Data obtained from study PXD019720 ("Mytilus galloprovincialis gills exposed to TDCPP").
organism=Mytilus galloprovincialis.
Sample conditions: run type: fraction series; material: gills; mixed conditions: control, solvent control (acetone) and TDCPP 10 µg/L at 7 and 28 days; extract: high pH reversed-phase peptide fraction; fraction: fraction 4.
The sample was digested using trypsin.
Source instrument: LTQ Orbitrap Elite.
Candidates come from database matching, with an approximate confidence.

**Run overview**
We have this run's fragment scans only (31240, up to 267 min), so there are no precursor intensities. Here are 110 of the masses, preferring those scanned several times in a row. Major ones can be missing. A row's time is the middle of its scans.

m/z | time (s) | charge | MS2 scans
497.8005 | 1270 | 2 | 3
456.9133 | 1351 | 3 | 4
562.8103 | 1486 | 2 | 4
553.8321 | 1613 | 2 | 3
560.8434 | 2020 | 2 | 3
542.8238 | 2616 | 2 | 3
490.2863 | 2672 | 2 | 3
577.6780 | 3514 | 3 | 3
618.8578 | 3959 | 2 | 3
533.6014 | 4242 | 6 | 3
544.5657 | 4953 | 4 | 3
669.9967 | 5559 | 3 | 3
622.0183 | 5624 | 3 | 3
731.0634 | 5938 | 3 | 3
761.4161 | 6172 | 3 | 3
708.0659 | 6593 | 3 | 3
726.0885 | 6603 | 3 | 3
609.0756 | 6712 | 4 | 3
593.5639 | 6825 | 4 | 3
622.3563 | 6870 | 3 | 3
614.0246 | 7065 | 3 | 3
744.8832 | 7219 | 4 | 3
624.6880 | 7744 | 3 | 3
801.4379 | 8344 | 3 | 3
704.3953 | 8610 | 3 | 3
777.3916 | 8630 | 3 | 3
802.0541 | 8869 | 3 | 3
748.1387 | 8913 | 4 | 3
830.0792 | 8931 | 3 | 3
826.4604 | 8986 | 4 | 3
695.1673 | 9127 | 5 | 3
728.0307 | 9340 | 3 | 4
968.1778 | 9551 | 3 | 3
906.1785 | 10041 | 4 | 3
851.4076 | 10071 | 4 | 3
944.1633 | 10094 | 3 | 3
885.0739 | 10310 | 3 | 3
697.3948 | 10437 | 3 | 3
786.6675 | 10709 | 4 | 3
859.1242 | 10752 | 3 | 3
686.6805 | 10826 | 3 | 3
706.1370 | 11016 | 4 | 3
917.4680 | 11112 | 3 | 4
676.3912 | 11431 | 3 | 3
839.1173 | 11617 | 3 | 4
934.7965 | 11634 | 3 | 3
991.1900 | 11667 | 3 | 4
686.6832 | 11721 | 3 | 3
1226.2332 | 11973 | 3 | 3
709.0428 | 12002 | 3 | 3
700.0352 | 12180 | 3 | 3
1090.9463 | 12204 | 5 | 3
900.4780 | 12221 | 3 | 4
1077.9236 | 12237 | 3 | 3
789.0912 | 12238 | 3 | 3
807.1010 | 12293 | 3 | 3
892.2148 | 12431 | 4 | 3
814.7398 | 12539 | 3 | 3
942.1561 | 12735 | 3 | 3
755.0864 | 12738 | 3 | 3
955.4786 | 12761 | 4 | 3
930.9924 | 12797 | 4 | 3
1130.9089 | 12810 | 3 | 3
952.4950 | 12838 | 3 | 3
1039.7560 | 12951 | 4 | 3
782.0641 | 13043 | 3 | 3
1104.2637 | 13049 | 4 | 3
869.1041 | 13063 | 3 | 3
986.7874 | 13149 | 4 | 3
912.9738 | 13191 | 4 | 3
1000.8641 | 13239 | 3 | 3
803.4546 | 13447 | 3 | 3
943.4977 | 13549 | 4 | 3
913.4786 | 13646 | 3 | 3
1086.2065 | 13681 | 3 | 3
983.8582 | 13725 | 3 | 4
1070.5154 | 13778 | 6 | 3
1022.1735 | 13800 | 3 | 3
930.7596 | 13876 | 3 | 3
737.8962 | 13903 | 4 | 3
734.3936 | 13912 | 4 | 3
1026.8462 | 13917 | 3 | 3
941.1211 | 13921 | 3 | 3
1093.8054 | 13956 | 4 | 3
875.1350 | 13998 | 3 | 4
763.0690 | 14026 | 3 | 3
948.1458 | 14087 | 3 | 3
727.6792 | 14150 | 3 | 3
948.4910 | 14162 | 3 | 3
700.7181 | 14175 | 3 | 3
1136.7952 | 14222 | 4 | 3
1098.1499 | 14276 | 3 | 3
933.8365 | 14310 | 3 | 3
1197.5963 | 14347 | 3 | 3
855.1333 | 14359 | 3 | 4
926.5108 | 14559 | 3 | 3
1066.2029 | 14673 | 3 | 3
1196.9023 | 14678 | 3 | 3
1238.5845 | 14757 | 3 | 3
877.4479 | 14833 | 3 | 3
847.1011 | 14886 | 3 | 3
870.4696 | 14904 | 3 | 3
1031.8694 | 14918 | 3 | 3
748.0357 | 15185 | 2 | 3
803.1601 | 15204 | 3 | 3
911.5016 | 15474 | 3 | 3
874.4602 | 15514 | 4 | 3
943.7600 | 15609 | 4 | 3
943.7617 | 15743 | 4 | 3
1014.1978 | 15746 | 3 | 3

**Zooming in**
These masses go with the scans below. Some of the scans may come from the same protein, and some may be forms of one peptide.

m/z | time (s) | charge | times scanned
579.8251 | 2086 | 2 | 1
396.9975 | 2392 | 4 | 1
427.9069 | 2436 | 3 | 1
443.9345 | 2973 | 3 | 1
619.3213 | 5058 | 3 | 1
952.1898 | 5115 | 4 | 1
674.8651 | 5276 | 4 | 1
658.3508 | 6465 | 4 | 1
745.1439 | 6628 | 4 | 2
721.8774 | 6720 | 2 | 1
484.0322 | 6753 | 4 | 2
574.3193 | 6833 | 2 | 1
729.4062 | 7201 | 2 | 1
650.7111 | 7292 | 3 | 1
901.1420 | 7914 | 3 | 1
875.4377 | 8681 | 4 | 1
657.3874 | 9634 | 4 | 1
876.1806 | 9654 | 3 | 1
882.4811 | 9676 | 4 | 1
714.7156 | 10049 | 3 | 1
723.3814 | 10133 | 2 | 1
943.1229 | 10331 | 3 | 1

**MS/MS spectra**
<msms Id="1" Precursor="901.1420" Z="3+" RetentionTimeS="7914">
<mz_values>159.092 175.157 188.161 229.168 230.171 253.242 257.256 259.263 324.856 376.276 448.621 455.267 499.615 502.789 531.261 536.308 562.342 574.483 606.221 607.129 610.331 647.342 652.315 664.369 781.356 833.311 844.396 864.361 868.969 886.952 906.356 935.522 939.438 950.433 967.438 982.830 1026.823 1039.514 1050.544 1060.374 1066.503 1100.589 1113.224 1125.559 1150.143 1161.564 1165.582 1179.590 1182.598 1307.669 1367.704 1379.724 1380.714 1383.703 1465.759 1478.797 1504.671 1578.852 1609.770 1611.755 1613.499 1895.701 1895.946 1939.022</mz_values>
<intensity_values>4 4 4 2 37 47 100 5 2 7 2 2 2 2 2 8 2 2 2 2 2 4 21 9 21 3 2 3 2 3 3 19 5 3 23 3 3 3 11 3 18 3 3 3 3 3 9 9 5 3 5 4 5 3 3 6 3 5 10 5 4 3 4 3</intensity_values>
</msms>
Proposed peptide: (tmt)-GSYDEWVVK(tmt)EDGTIQC(cam)K(tmt) [almost certain, 99%]
Protein: a variant or close relative of Fibrillin 1 (MGAL_10B019865, A0A8B6FAX5)
Peak annotations: y1 (376.276), y2 (536.308), y3 (664.369), y6 (935.522), y7 (1050.544), y8 (1179.590), b4 (652.315), b5 (781.356), b6 (967.438), b7 (1066.503), b8 (1165.582), y3-NH3 (647.342), a6 (939.438), imm W (159.092), whole tag (230.171)

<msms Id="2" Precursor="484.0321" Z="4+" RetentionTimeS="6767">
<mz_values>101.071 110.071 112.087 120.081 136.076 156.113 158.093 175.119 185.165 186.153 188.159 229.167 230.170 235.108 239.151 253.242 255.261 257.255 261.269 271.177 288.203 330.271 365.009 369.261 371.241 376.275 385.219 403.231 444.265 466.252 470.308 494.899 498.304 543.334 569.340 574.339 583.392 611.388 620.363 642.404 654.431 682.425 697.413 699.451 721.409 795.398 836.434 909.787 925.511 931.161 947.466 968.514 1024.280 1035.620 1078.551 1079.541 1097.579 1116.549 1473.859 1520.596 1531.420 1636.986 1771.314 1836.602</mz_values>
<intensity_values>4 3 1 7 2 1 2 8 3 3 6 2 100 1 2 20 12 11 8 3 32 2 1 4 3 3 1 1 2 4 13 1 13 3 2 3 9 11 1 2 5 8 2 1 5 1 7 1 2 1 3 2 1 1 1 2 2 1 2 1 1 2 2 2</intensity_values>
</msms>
Proposed peptide: LVREIAQDFK(tmt)TDLR [almost certain, 99%]
Protein: Histone H2A (MGAL_10B000810, A0A8B6F4A1)
Peak annotations: y1 (175.119), y2 (288.203), y3 (403.231), b3 (369.261), b4 (498.304), b5 (611.388), b6 (682.425), b8 (925.511), y1-NH3 (158.093), y2-NH3 (271.177), y3-H2O (385.219), a2 (185.165), a4 (470.308), a5 (583.392), a6 (654.431), internal K(tmt)TD (574.339), internal DFK(tmt) (620.363), internal DFK(tmt)T (721.409), imm Q (101.071), imm R-NH3 (112.087), imm F (120.081), whole tag (230.170)

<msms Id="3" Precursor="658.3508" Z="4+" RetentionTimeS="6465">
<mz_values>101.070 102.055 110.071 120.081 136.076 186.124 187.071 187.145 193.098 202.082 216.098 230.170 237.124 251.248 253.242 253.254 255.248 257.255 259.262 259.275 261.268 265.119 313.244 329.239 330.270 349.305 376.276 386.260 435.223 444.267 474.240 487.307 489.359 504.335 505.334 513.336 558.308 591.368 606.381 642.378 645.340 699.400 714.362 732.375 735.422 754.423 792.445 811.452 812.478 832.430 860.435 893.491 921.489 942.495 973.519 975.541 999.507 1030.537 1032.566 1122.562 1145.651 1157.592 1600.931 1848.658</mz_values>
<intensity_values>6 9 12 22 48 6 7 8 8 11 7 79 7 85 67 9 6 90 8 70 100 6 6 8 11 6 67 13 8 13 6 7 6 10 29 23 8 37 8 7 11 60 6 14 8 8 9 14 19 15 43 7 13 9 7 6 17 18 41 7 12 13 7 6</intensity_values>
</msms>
Proposed peptide: FK(tmt)TEGESNVYTIGYIGEHK(tmt) [almost certain, 99%]
Protein: Winged helix-turn-helix domain-containing protein (MGAL_10B088903, A0A8B6G020)
Peak annotations: y1 (376.276), y2 (513.336), y3 (642.378), y4 (699.400), y5 (812.478), y6 (975.541), y7 (1032.566), y8 (1145.651), b2 (505.334), b3 (606.381), b4 (735.422), b5 (792.445), b6 (921.489), b8 (1122.562), a6 (893.491), internal YTIG (435.223), imm E (102.055), imm H (110.071), imm F (120.081), imm Y (136.076), whole tag (230.170)

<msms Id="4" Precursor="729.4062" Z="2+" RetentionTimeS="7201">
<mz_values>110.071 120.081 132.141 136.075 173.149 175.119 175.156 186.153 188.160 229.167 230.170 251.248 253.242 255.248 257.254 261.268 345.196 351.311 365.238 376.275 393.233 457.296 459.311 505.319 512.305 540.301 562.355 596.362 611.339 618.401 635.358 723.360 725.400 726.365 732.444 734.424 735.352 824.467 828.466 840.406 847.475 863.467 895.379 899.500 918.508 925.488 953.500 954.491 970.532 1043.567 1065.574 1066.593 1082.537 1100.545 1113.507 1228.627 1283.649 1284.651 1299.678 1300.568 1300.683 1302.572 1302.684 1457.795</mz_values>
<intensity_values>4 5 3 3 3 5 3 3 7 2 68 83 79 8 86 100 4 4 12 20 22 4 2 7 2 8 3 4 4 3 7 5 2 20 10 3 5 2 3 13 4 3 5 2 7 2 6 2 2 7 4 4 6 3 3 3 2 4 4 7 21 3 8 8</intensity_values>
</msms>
Proposed peptide: (tmt)-YFADNLEK(tmt) [almost certain, 99%]
Protein: Guanine nucleotide-binding protein subunit alpha-12 (MGAL_10B068275, A0A8B6F720)
Peak annotations: y1 (376.275), y2 (505.319), y3 (618.401), y4 (732.444), y5 (847.475), y6 (918.508), y7 (1065.574), b1 (393.233), b2 (540.301), b3 (611.339), b4 (726.365), b5 (840.406), b6 (953.500), b7 (1082.537), a1 (365.238), a2 (512.305), precursor (1457.795), imm F (120.081), imm Y (136.075), whole tag (230.170)
Looks chimeric with: (tmt)-DFQDC(cam)VAFAR, charge 2, m/z 729.36; its peaks: y1 (175.119), y6 (723.360), b4 (735.352), b5 (895.379), y9 (1113.507)

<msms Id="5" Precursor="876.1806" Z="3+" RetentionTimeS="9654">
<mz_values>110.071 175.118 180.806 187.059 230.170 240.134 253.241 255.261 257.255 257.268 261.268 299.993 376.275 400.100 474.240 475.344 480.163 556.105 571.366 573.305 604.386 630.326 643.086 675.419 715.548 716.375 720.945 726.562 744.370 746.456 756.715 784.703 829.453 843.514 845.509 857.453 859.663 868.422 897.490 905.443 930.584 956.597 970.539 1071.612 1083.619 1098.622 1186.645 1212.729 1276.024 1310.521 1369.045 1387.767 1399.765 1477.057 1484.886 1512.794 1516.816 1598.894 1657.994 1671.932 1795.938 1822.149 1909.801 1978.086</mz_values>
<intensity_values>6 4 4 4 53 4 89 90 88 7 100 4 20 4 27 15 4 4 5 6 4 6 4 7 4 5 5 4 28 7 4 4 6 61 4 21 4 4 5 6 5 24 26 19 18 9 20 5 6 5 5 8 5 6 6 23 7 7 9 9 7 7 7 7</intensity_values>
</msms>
Proposed peptide: (tmt)-EDVGNLILK(tmt)DDLPAAEVK(tmt) [almost certain, 99%]
Protein: Fibrillin 1 (MGAL_10B019865, A0A8B6FAX5)
Peak annotations: y1 (376.275), y2 (475.344), y3 (604.386), y4 (675.419), y5 (746.456), y6 (843.514), y7 (956.597), y8 (1071.612), y9 (1186.645), b2 (474.240), b3 (573.305), b4 (630.326), b5 (744.370), b6 (857.453), b7 (970.539), b8 (1083.619), b9++ (720.945), a5 (716.375), a6 (829.453), internal PAA (240.134), whole tag (230.170)

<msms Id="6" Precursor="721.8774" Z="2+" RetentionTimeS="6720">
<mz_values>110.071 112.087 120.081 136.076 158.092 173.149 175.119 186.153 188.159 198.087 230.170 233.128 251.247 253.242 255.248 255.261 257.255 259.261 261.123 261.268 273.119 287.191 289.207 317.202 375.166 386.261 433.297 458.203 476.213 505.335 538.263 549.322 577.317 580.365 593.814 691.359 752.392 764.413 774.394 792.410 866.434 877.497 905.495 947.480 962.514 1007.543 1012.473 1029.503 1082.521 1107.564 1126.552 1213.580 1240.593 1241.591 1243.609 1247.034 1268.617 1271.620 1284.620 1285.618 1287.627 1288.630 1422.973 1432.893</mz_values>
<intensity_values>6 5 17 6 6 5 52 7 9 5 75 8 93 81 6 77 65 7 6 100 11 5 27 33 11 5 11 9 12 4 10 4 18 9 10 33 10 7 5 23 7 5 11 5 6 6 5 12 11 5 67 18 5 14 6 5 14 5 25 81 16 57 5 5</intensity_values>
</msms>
Proposed peptide: (tmt)-SPYNTLTFDR [almost certain, 99%]
Protein: Protocadherin Fat 4 (MGAL_10B050667, A0A8B6C553)
Peak annotations: y1 (175.119), y4 (538.263), y6 (752.392), y7 (866.434), y8 (1029.503), y9 (1126.552), b1 (317.202), b3 (577.317), b4 (691.359), b5 (792.410), b6 (905.495), y1-NH3 (158.092), y2-NH3 (273.119), y8-NH3 (1012.473), b5-H2O (774.394), a1 (289.207), a2 (386.261), a3 (549.322), a5 (764.413), a6 (877.497), internal PYN (375.166), internal PYNT (476.213), imm R-NH3 (112.087), imm F (120.081), imm Y (136.076), whole tag (230.170)

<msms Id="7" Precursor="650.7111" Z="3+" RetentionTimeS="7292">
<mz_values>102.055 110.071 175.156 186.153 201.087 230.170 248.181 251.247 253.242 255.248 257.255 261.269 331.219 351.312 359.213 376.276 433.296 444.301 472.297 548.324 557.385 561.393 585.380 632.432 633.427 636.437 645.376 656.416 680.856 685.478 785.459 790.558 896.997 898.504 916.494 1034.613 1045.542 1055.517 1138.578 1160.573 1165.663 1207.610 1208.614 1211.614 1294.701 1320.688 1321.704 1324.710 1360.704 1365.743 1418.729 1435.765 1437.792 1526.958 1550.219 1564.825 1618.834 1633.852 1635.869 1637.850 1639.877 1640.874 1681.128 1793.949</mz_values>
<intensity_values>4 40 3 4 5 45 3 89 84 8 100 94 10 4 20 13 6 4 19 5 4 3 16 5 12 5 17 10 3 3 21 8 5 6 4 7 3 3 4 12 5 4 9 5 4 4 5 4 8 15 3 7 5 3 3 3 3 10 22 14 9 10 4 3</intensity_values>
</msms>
Proposed peptide: (tmt)-ELIAEMEDGK(tmt)K(tmt) [almost certain, 98%]
Protein: Winged helix-turn-helix domain-containing protein (MGAL_10B088903, A0A8B6G020)
Peak annotations: y1 (376.276), y3 (790.558), y6 (1165.663), y7 (1294.701), y8 (1365.743), b1 (359.213), b2 (472.297), b3 (585.380), b4 (656.416), b5 (785.459), b6 (916.494), b7 (1045.542), b8 (1160.573), a1 (331.219), a2 (444.301), a3 (557.385), imm E (102.055), whole tag (230.170)

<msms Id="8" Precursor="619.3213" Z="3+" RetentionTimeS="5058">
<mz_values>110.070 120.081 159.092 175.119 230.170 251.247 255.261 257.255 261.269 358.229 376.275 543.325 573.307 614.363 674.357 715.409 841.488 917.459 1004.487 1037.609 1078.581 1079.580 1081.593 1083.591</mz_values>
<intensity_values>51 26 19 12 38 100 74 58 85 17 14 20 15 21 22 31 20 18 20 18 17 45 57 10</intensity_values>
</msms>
Proposed peptide: (tmt)-VDETWGSHTAPVATR [almost certain, 99%]
Protein: ADP-dependent glucokinase (MGAL_10B023271, A0A8B6C5E6)
Peak annotations: y1 (175.119), y5 (543.325), y6 (614.363), y7 (715.409), b3 (573.307), b4 (674.357), b6 (917.459), b7 (1004.487), imm H (110.070), imm W (159.092), whole tag (230.170)

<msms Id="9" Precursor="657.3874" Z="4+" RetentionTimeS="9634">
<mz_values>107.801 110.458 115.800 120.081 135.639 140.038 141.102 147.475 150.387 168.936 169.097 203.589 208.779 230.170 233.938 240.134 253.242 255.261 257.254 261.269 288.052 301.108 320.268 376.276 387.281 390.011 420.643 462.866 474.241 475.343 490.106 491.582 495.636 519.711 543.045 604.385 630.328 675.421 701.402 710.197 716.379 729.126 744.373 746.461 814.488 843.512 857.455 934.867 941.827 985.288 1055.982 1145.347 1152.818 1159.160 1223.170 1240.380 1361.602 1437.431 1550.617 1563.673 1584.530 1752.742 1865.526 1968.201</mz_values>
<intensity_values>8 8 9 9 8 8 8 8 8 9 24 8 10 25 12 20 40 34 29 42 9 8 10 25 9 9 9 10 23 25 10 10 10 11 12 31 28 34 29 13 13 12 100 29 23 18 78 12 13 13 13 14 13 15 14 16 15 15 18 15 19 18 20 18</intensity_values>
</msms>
Same neutral mass as scan 5, in a different charge state and at about the same time. Shared peaks include that scan's b5, b6, y1, y2, y3, y4, y5 and y6.
Proposed peptide: (tmt)-EDVGNLILK(tmt)DDLPAAEVK(tmt) [almost certain, 99%]
Protein: Fibrillin 1 (MGAL_10B019865, A0A8B6FAX5)
Peak annotations: y1 (376.276), y2 (475.343), y3 (604.385), y4 (675.421), y5 (746.461), y6 (843.512), b2 (474.241), b4 (630.328), b5 (744.373), b6 (857.455), a5 (716.379), internal PAA (240.134), internal LK(tmt)DD (701.402), whole tag (230.170)

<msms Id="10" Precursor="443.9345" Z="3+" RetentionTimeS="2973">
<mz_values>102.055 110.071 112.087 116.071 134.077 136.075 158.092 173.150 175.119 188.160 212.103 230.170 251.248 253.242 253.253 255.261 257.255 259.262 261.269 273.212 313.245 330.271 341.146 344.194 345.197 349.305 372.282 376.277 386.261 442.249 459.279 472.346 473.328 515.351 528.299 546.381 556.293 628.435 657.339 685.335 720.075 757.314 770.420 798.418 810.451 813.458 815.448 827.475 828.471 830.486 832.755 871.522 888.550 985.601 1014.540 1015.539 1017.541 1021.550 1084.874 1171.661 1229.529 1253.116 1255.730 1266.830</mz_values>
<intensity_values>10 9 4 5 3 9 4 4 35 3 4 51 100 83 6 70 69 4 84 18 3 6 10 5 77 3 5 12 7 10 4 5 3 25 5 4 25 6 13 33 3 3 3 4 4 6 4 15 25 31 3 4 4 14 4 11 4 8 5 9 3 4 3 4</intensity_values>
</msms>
Proposed peptide: (tmt)-DPNEIK(tmt)R [almost certain, 98%]
Protein: Dynein intermediate chain 2, axonemal (MGAL_10B003073, A0A8B6HJV7)
Peak annotations: y1 (175.119), y5 (888.550), y6 (985.601), b1 (345.197), b2 (442.249), b3 (556.293), b4 (685.335), b5 (798.418), y1-NH3 (158.092), y2-NH3 (515.351), y3-NH3 (628.435), y5-NH3 (871.522), a3 (528.299), a4 (657.339), a5 (770.420), internal PNE (341.146), imm E (102.055), imm R-NH3 (112.087), whole tag (230.170)

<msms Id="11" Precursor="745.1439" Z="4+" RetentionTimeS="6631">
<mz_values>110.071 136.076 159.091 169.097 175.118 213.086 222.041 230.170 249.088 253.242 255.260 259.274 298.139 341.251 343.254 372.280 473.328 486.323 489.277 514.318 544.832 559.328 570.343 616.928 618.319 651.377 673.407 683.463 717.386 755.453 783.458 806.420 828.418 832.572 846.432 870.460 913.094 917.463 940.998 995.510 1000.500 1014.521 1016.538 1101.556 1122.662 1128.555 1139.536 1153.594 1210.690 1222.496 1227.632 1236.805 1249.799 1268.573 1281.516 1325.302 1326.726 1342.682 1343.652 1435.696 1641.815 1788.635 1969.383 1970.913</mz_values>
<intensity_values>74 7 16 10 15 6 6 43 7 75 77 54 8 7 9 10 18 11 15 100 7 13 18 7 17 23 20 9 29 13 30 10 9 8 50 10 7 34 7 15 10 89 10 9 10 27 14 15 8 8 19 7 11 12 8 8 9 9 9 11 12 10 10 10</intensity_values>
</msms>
Proposed peptide: (tmt)-GINHTEGGWPK(tmt)DVNPAEVEQVSR [almost certain, 98%]
Protein: Dynein intermediate chain 2, axonemal (MGAL_10B003073, A0A8B6HJV7)
Peak annotations: y1 (175.118), y4 (489.277), y5 (618.319), y6 (717.386), y7 (846.432), y8 (917.463), y9 (1014.521), y10 (1128.555), y11 (1227.632), b3 (514.318), b4 (651.377), b8 (995.510), y7-H2O (828.418), a2 (372.280), a3 (486.323), internal PA (169.097), internal PAE (298.139), internal PK(tmt)D (570.343), internal PK(tmt)DVN (783.458), imm H (110.071), imm W (159.091), whole tag (230.170)

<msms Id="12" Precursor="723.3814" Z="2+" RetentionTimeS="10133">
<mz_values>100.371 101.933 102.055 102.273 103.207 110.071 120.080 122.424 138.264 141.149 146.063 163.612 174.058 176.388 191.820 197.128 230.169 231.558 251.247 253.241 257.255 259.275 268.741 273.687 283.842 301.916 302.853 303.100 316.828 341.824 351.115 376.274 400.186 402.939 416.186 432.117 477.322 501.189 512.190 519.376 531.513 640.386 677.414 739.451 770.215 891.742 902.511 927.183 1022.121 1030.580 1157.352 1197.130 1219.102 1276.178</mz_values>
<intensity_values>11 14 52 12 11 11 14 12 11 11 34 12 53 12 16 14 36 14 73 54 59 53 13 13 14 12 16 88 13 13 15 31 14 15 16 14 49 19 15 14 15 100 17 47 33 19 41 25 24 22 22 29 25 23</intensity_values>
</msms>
Proposed peptide: (ac)-MEIQYVYTK(tmt) [almost certain, 99%]
Protein: Dynein intermediate chain 2, axonemal (MGAL_10B003073, A0A8B6HJV7)
Peak annotations: y1 (376.274), y2 (477.322), y3 (640.386), y4 (739.451), y5 (902.511), y6 (1030.580), b1 (174.058), b2 (303.100), b3 (416.186), a1 (146.063), imm E (102.055), whole tag (230.169)

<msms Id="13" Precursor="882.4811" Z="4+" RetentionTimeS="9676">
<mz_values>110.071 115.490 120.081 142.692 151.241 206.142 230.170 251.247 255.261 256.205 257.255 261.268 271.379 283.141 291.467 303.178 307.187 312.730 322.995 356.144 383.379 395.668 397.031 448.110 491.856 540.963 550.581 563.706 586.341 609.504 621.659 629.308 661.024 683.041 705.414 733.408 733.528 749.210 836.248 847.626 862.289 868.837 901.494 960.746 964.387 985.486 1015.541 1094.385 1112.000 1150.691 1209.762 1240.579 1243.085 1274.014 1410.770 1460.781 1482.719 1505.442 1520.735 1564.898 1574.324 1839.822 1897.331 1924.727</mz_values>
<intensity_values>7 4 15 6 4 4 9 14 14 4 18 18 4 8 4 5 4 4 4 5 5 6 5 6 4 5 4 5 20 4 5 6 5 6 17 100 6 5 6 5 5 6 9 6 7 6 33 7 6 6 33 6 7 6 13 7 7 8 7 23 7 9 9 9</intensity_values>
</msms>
Proposed peptide: (tmt)-GEGLFPANFATADLTVEPEEPEHLK(tmt)K(tmt) [highly likely, 90%]
Protein: Signal transducing adaptor molecule (MGAL_10B079229, A0A8B6E4U7)
Peak annotations: y2 (733.528), y6 (1209.762), y9 (1564.898), b4 (586.341), b5 (733.408), b7 (901.494), b8 (1015.541), b13 (1520.735), a5 (705.414), internal PAN (283.141), internal EPE (356.144), imm H (110.071), imm F (120.081), whole tag (230.170)

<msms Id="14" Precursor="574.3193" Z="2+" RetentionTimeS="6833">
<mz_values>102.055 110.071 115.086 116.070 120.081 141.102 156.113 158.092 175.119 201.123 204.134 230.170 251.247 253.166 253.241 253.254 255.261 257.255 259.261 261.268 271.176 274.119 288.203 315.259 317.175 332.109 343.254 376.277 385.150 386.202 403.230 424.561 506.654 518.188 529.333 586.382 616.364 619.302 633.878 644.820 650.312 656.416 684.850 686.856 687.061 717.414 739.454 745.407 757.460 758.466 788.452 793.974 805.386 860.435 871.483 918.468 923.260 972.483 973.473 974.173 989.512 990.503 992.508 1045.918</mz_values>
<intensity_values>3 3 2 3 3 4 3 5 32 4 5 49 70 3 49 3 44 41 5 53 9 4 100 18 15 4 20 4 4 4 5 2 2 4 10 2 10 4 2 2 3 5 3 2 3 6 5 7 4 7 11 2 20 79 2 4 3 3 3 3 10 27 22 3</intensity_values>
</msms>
Proposed peptide: (tmt)-IWSEDIR [almost certain, 99%]
Protein: Dynein intermediate chain 2, axonemal (MGAL_10B003073, A0A8B6HJV7)
Peak annotations: y1 (175.119), y2 (288.203), y3 (403.230), y5 (619.302), y6 (805.386), b1 (343.254), b2 (529.333), b3 (616.364), b4 (745.407), b5 (860.435), y1-NH3 (158.092), y2-NH3 (271.176), y3-NH3 (386.202), a1 (315.259), a4 (717.414), internal SED (332.109), internal WSED (518.188), imm E (102.055), whole tag (230.170)

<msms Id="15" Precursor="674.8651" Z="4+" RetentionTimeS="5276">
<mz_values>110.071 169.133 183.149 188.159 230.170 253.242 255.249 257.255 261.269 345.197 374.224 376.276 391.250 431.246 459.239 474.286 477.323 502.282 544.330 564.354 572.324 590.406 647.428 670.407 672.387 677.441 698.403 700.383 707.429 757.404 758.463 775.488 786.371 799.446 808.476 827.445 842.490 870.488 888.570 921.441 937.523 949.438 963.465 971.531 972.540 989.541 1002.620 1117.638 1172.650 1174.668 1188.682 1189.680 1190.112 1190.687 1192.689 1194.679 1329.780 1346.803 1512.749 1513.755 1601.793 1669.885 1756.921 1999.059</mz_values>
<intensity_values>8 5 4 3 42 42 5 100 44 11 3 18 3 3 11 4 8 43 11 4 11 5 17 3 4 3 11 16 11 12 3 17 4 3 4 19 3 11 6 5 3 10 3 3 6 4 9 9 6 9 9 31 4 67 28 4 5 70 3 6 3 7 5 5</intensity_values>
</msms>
Proposed peptide: (tmt)-GSQPVEISPIEQSHRDPAYK(tmt) [highly likely, 90%]
Protein: Dynein intermediate chain 2, axonemal (MGAL_10B003073, A0A8B6HJV7)
Peak annotations: y1 (376.276), y4 (707.429), y12 (1669.885), y13 (1756.921), y15 (1999.059), b2 (374.224), b3 (502.282), b5 (698.403), b6 (827.445), a3 (474.286), a5 (670.407), a6 (799.446), imm H (110.071), whole tag (230.170)

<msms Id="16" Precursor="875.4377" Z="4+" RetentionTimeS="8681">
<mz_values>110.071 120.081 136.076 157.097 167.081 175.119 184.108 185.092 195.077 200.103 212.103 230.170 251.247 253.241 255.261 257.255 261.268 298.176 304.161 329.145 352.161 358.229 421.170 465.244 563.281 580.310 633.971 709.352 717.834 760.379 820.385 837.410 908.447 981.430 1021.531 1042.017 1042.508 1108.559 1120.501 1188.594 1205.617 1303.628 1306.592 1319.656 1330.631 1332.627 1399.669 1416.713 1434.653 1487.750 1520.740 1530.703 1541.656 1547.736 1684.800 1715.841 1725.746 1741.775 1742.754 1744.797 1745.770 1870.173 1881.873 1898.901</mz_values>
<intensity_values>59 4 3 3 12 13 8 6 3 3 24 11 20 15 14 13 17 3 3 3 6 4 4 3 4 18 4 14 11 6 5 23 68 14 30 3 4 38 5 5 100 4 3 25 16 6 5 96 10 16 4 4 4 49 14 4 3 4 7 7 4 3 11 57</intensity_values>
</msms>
Proposed peptide: (tmt)-QC(cam)NFSDRPAELHVDIAPNPSIAQEYIER [almost certain, 99%]
Protein: Dynein intermediate chain 2, axonemal (MGAL_10B003073, A0A8B6HJV7)
Peak annotations: y1 (175.119), y2 (304.161), y4 (580.310), y5 (709.352), y6 (837.410), y7 (908.447), y8 (1021.531), y9 (1108.559), y10 (1205.617), y11 (1319.656), y12 (1416.713), y13 (1487.750), b1 (358.229), b6 (981.430), b10 (1434.653), b10++ (717.834), b11 (1547.736), b12 (1684.800), b14 (1898.901), b16++ (1042.017), y4-NH3 (563.281), y6-NH3 (820.385), y10-NH3 (1188.594), b7-NH3 (1120.501), b14-NH3 (1881.873), internal PS-CO (157.097), internal PS-H2O (167.081), internal PN-CO (184.108), internal PS (185.092), internal AQ (200.103), internal PN (212.103), internal PSI (298.176), internal AQE (329.145), internal HVD (352.161), internal QEY (421.170), internal LHVD (465.244), imm H (110.071), imm F (120.081), imm Y (136.076), whole tag (230.170)

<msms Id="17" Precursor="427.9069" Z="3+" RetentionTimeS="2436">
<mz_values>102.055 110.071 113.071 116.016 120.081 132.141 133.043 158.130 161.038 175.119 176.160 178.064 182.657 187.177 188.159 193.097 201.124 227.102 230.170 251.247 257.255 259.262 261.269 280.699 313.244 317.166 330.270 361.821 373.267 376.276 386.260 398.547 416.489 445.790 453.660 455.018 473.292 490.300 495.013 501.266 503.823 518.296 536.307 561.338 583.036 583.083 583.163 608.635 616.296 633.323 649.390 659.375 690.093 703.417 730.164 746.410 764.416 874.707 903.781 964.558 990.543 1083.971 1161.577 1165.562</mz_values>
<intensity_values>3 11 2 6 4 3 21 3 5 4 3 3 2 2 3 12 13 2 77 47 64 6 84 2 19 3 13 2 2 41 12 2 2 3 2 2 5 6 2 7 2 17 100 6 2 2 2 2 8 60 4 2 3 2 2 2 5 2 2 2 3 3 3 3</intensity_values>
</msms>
Proposed peptide: no confident match

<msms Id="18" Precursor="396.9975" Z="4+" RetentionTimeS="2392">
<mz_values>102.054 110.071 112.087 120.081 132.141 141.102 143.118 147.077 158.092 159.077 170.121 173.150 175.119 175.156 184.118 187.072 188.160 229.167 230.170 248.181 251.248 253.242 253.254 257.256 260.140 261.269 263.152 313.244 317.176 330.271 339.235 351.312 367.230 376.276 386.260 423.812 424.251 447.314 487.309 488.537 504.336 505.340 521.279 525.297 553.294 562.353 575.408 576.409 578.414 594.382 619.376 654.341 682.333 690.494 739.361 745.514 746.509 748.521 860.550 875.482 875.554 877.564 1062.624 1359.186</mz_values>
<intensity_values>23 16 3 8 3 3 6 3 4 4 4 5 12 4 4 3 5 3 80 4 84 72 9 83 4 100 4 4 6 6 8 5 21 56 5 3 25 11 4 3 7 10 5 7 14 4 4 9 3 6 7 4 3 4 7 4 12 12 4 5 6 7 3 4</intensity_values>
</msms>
Proposed peptide: (tmt)-HGEEGLK(tmt)K(tmt) [almost certain, 99%]
Protein: DnaJ homolog subfamily B member 11 (MGAL_10B002755, A0A8B6DP55)
Peak annotations: y1 (376.276), y3++ (423.812), b1 (367.230), b1++ (184.118), b2 (424.251), b3 (553.294), b4 (682.333), b5 (739.361), a1 (339.235), a3 (525.297), a4 (654.341), imm E (102.054), imm H (110.071), whole tag (230.170)

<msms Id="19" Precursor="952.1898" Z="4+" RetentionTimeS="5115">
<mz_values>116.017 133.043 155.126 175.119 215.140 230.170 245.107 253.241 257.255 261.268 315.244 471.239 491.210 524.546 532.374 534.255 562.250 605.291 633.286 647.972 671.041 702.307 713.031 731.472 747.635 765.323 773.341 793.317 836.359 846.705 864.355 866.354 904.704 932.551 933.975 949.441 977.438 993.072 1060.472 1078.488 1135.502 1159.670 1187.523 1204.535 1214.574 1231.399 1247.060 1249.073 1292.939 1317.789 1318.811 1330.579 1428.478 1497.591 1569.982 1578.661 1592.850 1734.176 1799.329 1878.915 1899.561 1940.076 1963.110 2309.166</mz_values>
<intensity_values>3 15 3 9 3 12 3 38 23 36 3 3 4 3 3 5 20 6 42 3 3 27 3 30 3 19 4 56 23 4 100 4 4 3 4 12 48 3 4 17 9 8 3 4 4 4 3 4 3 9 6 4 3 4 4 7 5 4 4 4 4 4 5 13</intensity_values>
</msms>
Proposed peptide: (tmt)-DGC(cam)AC(cam)ALTGSC(cam)DGGAGSLC(cam)NC(cam)DK(tmt)NDAQK(tmt)R [almost certain, 99%]
Protein: Fibrillin 1 (MGAL_10B019865, A0A8B6FAX5)
Peak annotations: y1 (175.119), y2 (532.374), y4 (731.472), y7 (1317.789), y9 (1592.850), y11++ (933.975), y17 (2309.166), b3 (562.250), b4 (633.286), b5 (793.317), b6 (864.355), b7 (977.438), b8 (1078.488), b9 (1135.502), b12 (1497.591), b8-H2O (1060.472), b10-H2O (1204.535), a3 (534.255), a4 (605.291), a5 (765.323), a6 (836.359), a7 (949.441), internal LT (215.140), imm C(cam) (133.043), whole tag (230.170)

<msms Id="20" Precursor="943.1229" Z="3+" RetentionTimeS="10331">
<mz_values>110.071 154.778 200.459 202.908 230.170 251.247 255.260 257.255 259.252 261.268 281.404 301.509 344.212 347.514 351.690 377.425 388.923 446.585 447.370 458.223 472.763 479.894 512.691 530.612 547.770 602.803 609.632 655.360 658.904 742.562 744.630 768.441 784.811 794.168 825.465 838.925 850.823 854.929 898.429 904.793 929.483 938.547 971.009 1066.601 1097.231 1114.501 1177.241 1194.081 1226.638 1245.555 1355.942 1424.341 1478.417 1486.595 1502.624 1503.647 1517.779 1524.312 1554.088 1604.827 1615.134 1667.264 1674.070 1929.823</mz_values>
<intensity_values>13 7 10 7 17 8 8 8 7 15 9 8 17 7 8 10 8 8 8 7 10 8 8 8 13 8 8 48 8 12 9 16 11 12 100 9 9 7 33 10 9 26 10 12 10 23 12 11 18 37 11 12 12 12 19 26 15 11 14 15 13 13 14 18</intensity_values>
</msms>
Proposed peptide: (tmt)-NPVDIGIQC(cam)VQEMSEHEINTER [highly likely, 90%]
Protein: Dynein intermediate chain 2, axonemal (MGAL_10B003073, A0A8B6HJV7)
Peak annotations: y7 (898.429), y9 (1114.501), y10 (1245.555), b1 (344.212), b4 (655.360), b5 (768.441), b6 (825.465), b7 (938.547), b8 (1066.601), b9 (1226.638), internal EINT (458.223), imm H (110.071), whole tag (230.170)

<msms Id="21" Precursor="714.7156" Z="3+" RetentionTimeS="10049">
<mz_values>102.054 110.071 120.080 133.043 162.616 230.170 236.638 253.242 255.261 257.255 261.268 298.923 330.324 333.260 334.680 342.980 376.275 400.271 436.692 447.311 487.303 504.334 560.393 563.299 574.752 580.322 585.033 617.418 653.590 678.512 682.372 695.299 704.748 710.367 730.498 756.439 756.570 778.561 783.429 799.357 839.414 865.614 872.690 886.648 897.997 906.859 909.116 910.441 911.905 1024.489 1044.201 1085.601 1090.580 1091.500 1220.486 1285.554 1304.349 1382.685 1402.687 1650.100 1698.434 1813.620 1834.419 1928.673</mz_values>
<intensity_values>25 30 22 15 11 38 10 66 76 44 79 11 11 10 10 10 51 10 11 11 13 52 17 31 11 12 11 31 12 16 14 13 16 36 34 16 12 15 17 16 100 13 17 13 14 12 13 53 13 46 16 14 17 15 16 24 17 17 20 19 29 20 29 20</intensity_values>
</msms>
Proposed peptide: (tmt)-EFGFEANC(cam)EVLLQK(tmt) [almost certain, 99%]
Protein: Fibrillin 1 (MGAL_10B019865, A0A8B6FAX5)
Peak annotations: y1 (376.275), y2 (504.334), y3 (617.418), y4 (730.498), b3 (563.299), b4 (710.367), b5 (839.414), b6 (910.441), b7 (1024.489), y2-NH3 (487.303), a4 (682.372), imm E (102.054), imm F (120.080), imm C(cam) (133.043), whole tag (230.170)

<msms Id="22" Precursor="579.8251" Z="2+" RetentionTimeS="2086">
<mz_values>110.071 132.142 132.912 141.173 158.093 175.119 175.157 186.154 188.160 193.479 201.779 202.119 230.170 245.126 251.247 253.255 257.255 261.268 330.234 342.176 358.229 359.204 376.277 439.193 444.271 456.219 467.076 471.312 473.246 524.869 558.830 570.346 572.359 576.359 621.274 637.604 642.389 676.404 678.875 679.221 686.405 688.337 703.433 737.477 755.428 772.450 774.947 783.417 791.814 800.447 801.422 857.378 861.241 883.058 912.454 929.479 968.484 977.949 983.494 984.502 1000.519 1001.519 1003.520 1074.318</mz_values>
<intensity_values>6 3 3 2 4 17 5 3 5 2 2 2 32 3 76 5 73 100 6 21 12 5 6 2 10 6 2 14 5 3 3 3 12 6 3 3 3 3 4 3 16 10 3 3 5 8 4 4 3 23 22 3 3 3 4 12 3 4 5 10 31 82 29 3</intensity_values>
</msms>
Proposed peptide: (tmt)-QLTNNPSR [almost certain, 98%]
Protein: Myosin VII (MGAL_10B075869, A0A8B6F9S7)
Peak annotations: y1 (175.119), y3 (359.204), y4 (473.246), y6 (688.337), y7 (801.422), b1 (358.229), b2 (471.312), b3 (572.359), b4 (686.405), b5 (800.447), y1-NH3 (158.093), y2-NH3 (245.126), y3-NH3 (342.176), y4-NH3 (456.219), b5-NH3 (783.417), a1 (330.234), a5 (772.450), whole tag (230.170)

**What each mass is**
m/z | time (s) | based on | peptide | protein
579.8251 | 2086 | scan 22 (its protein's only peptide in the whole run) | (tmt)-QLTNNPSR | Myosin VII (A0A8B6F9S7) (rests on one peptide)
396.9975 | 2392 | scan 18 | (tmt)-HGEEGLK(tmt)K(tmt) | DnaJ homolog subfamily B member 11 (A0A8B6DP55)
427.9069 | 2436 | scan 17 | no label | -
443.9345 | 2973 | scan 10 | (tmt)-DPNEIK(tmt)R | Dynein intermediate chain 2, axonemal (A0A8B6HJV7)
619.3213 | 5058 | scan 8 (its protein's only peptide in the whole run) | (tmt)-VDETWGSHTAPVATR | ADP-dependent glucokinase (A0A8B6C5E6) (rests on one peptide)
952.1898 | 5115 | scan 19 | (tmt)-DGC(cam)AC(cam)ALTGSC(cam)DGGAGSLC(cam)NC(cam)DK(tmt)NDAQK(tmt)R | Fibrillin 1 (A0A8B6FAX5)
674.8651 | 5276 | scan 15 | (tmt)-GSQPVEISPIEQSHRDPAYK(tmt) | Dynein intermediate chain 2, axonemal (A0A8B6HJV7)
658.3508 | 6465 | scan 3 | FK(tmt)TEGESNVYTIGYIGEHK(tmt) | Winged helix-turn-helix domain-containing protein (A0A8B6G020)
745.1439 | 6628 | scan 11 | (tmt)-GINHTEGGWPK(tmt)DVNPAEVEQVSR | Dynein intermediate chain 2, axonemal (A0A8B6HJV7)
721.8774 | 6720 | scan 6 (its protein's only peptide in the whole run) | (tmt)-SPYNTLTFDR | Protocadherin Fat 4 (A0A8B6C553) (rests on one peptide)
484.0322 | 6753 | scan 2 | LVREIAQDFK(tmt)TDLR | Histone H2A (A0A8B6F4A1)
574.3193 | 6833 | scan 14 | (tmt)-IWSEDIR | Dynein intermediate chain 2, axonemal (A0A8B6HJV7)
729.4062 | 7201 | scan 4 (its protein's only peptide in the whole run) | (tmt)-YFADNLEK(tmt) | Guanine nucleotide-binding protein subunit alpha-12 (A0A8B6F720) (rests on one peptide)
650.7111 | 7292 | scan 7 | (tmt)-ELIAEMEDGK(tmt)K(tmt) | Winged helix-turn-helix domain-containing protein (A0A8B6G020)
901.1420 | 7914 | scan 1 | (tmt)-GSYDEWVVK(tmt)EDGTIQC(cam)K(tmt) | a variant or close relative of Fibrillin 1 (A0A8B6FAX5)
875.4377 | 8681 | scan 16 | (tmt)-QC(cam)NFSDRPAELHVDIAPNPSIAQEYIER | Dynein intermediate chain 2, axonemal (A0A8B6HJV7)
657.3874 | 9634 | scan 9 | (tmt)-EDVGNLILK(tmt)DDLPAAEVK(tmt) | Fibrillin 1 (A0A8B6FAX5)
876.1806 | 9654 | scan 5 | (tmt)-EDVGNLILK(tmt)DDLPAAEVK(tmt) | Fibrillin 1 (A0A8B6FAX5)
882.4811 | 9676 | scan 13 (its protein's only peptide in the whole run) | (tmt)-GEGLFPANFATADLTVEPEEPEHLK(tmt)K(tmt) | Signal transducing adaptor molecule (A0A8B6E4U7) (rests on one peptide)
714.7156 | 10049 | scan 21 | (tmt)-EFGFEANC(cam)EVLLQK(tmt) | Fibrillin 1 (A0A8B6FAX5)
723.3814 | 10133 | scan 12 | (ac)-MEIQYVYTK(tmt) | Dynein intermediate chain 2, axonemal (A0A8B6HJV7)
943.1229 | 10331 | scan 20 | (tmt)-NPVDIGIQC(cam)VQEMSEHEINTER | Dynein intermediate chain 2, axonemal (A0A8B6HJV7)

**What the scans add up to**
- Scans 1, 5, 9, 19 and 21: 4 peptides of Fibrillin 1 (MGAL_10B019865, A0A8B6FAX5) or of its close relatives.
- Scans 3 and 7: 2 peptides of Winged helix-turn-helix domain-containing protein (MGAL_10B088903, A0A8B6G020). These scans cover residues 99-109 and 165-183 of its 459 residues.
- Scans 10, 11, 12, 14, 15, 16 and 20: 7 peptides of Dynein intermediate chain 2, axonemal (MGAL_10B003073, A0A8B6HJV7). These scans cover residues 1-9, 17-66, 73-95, 156-162, 248-267 and 389-395 of its 614 residues.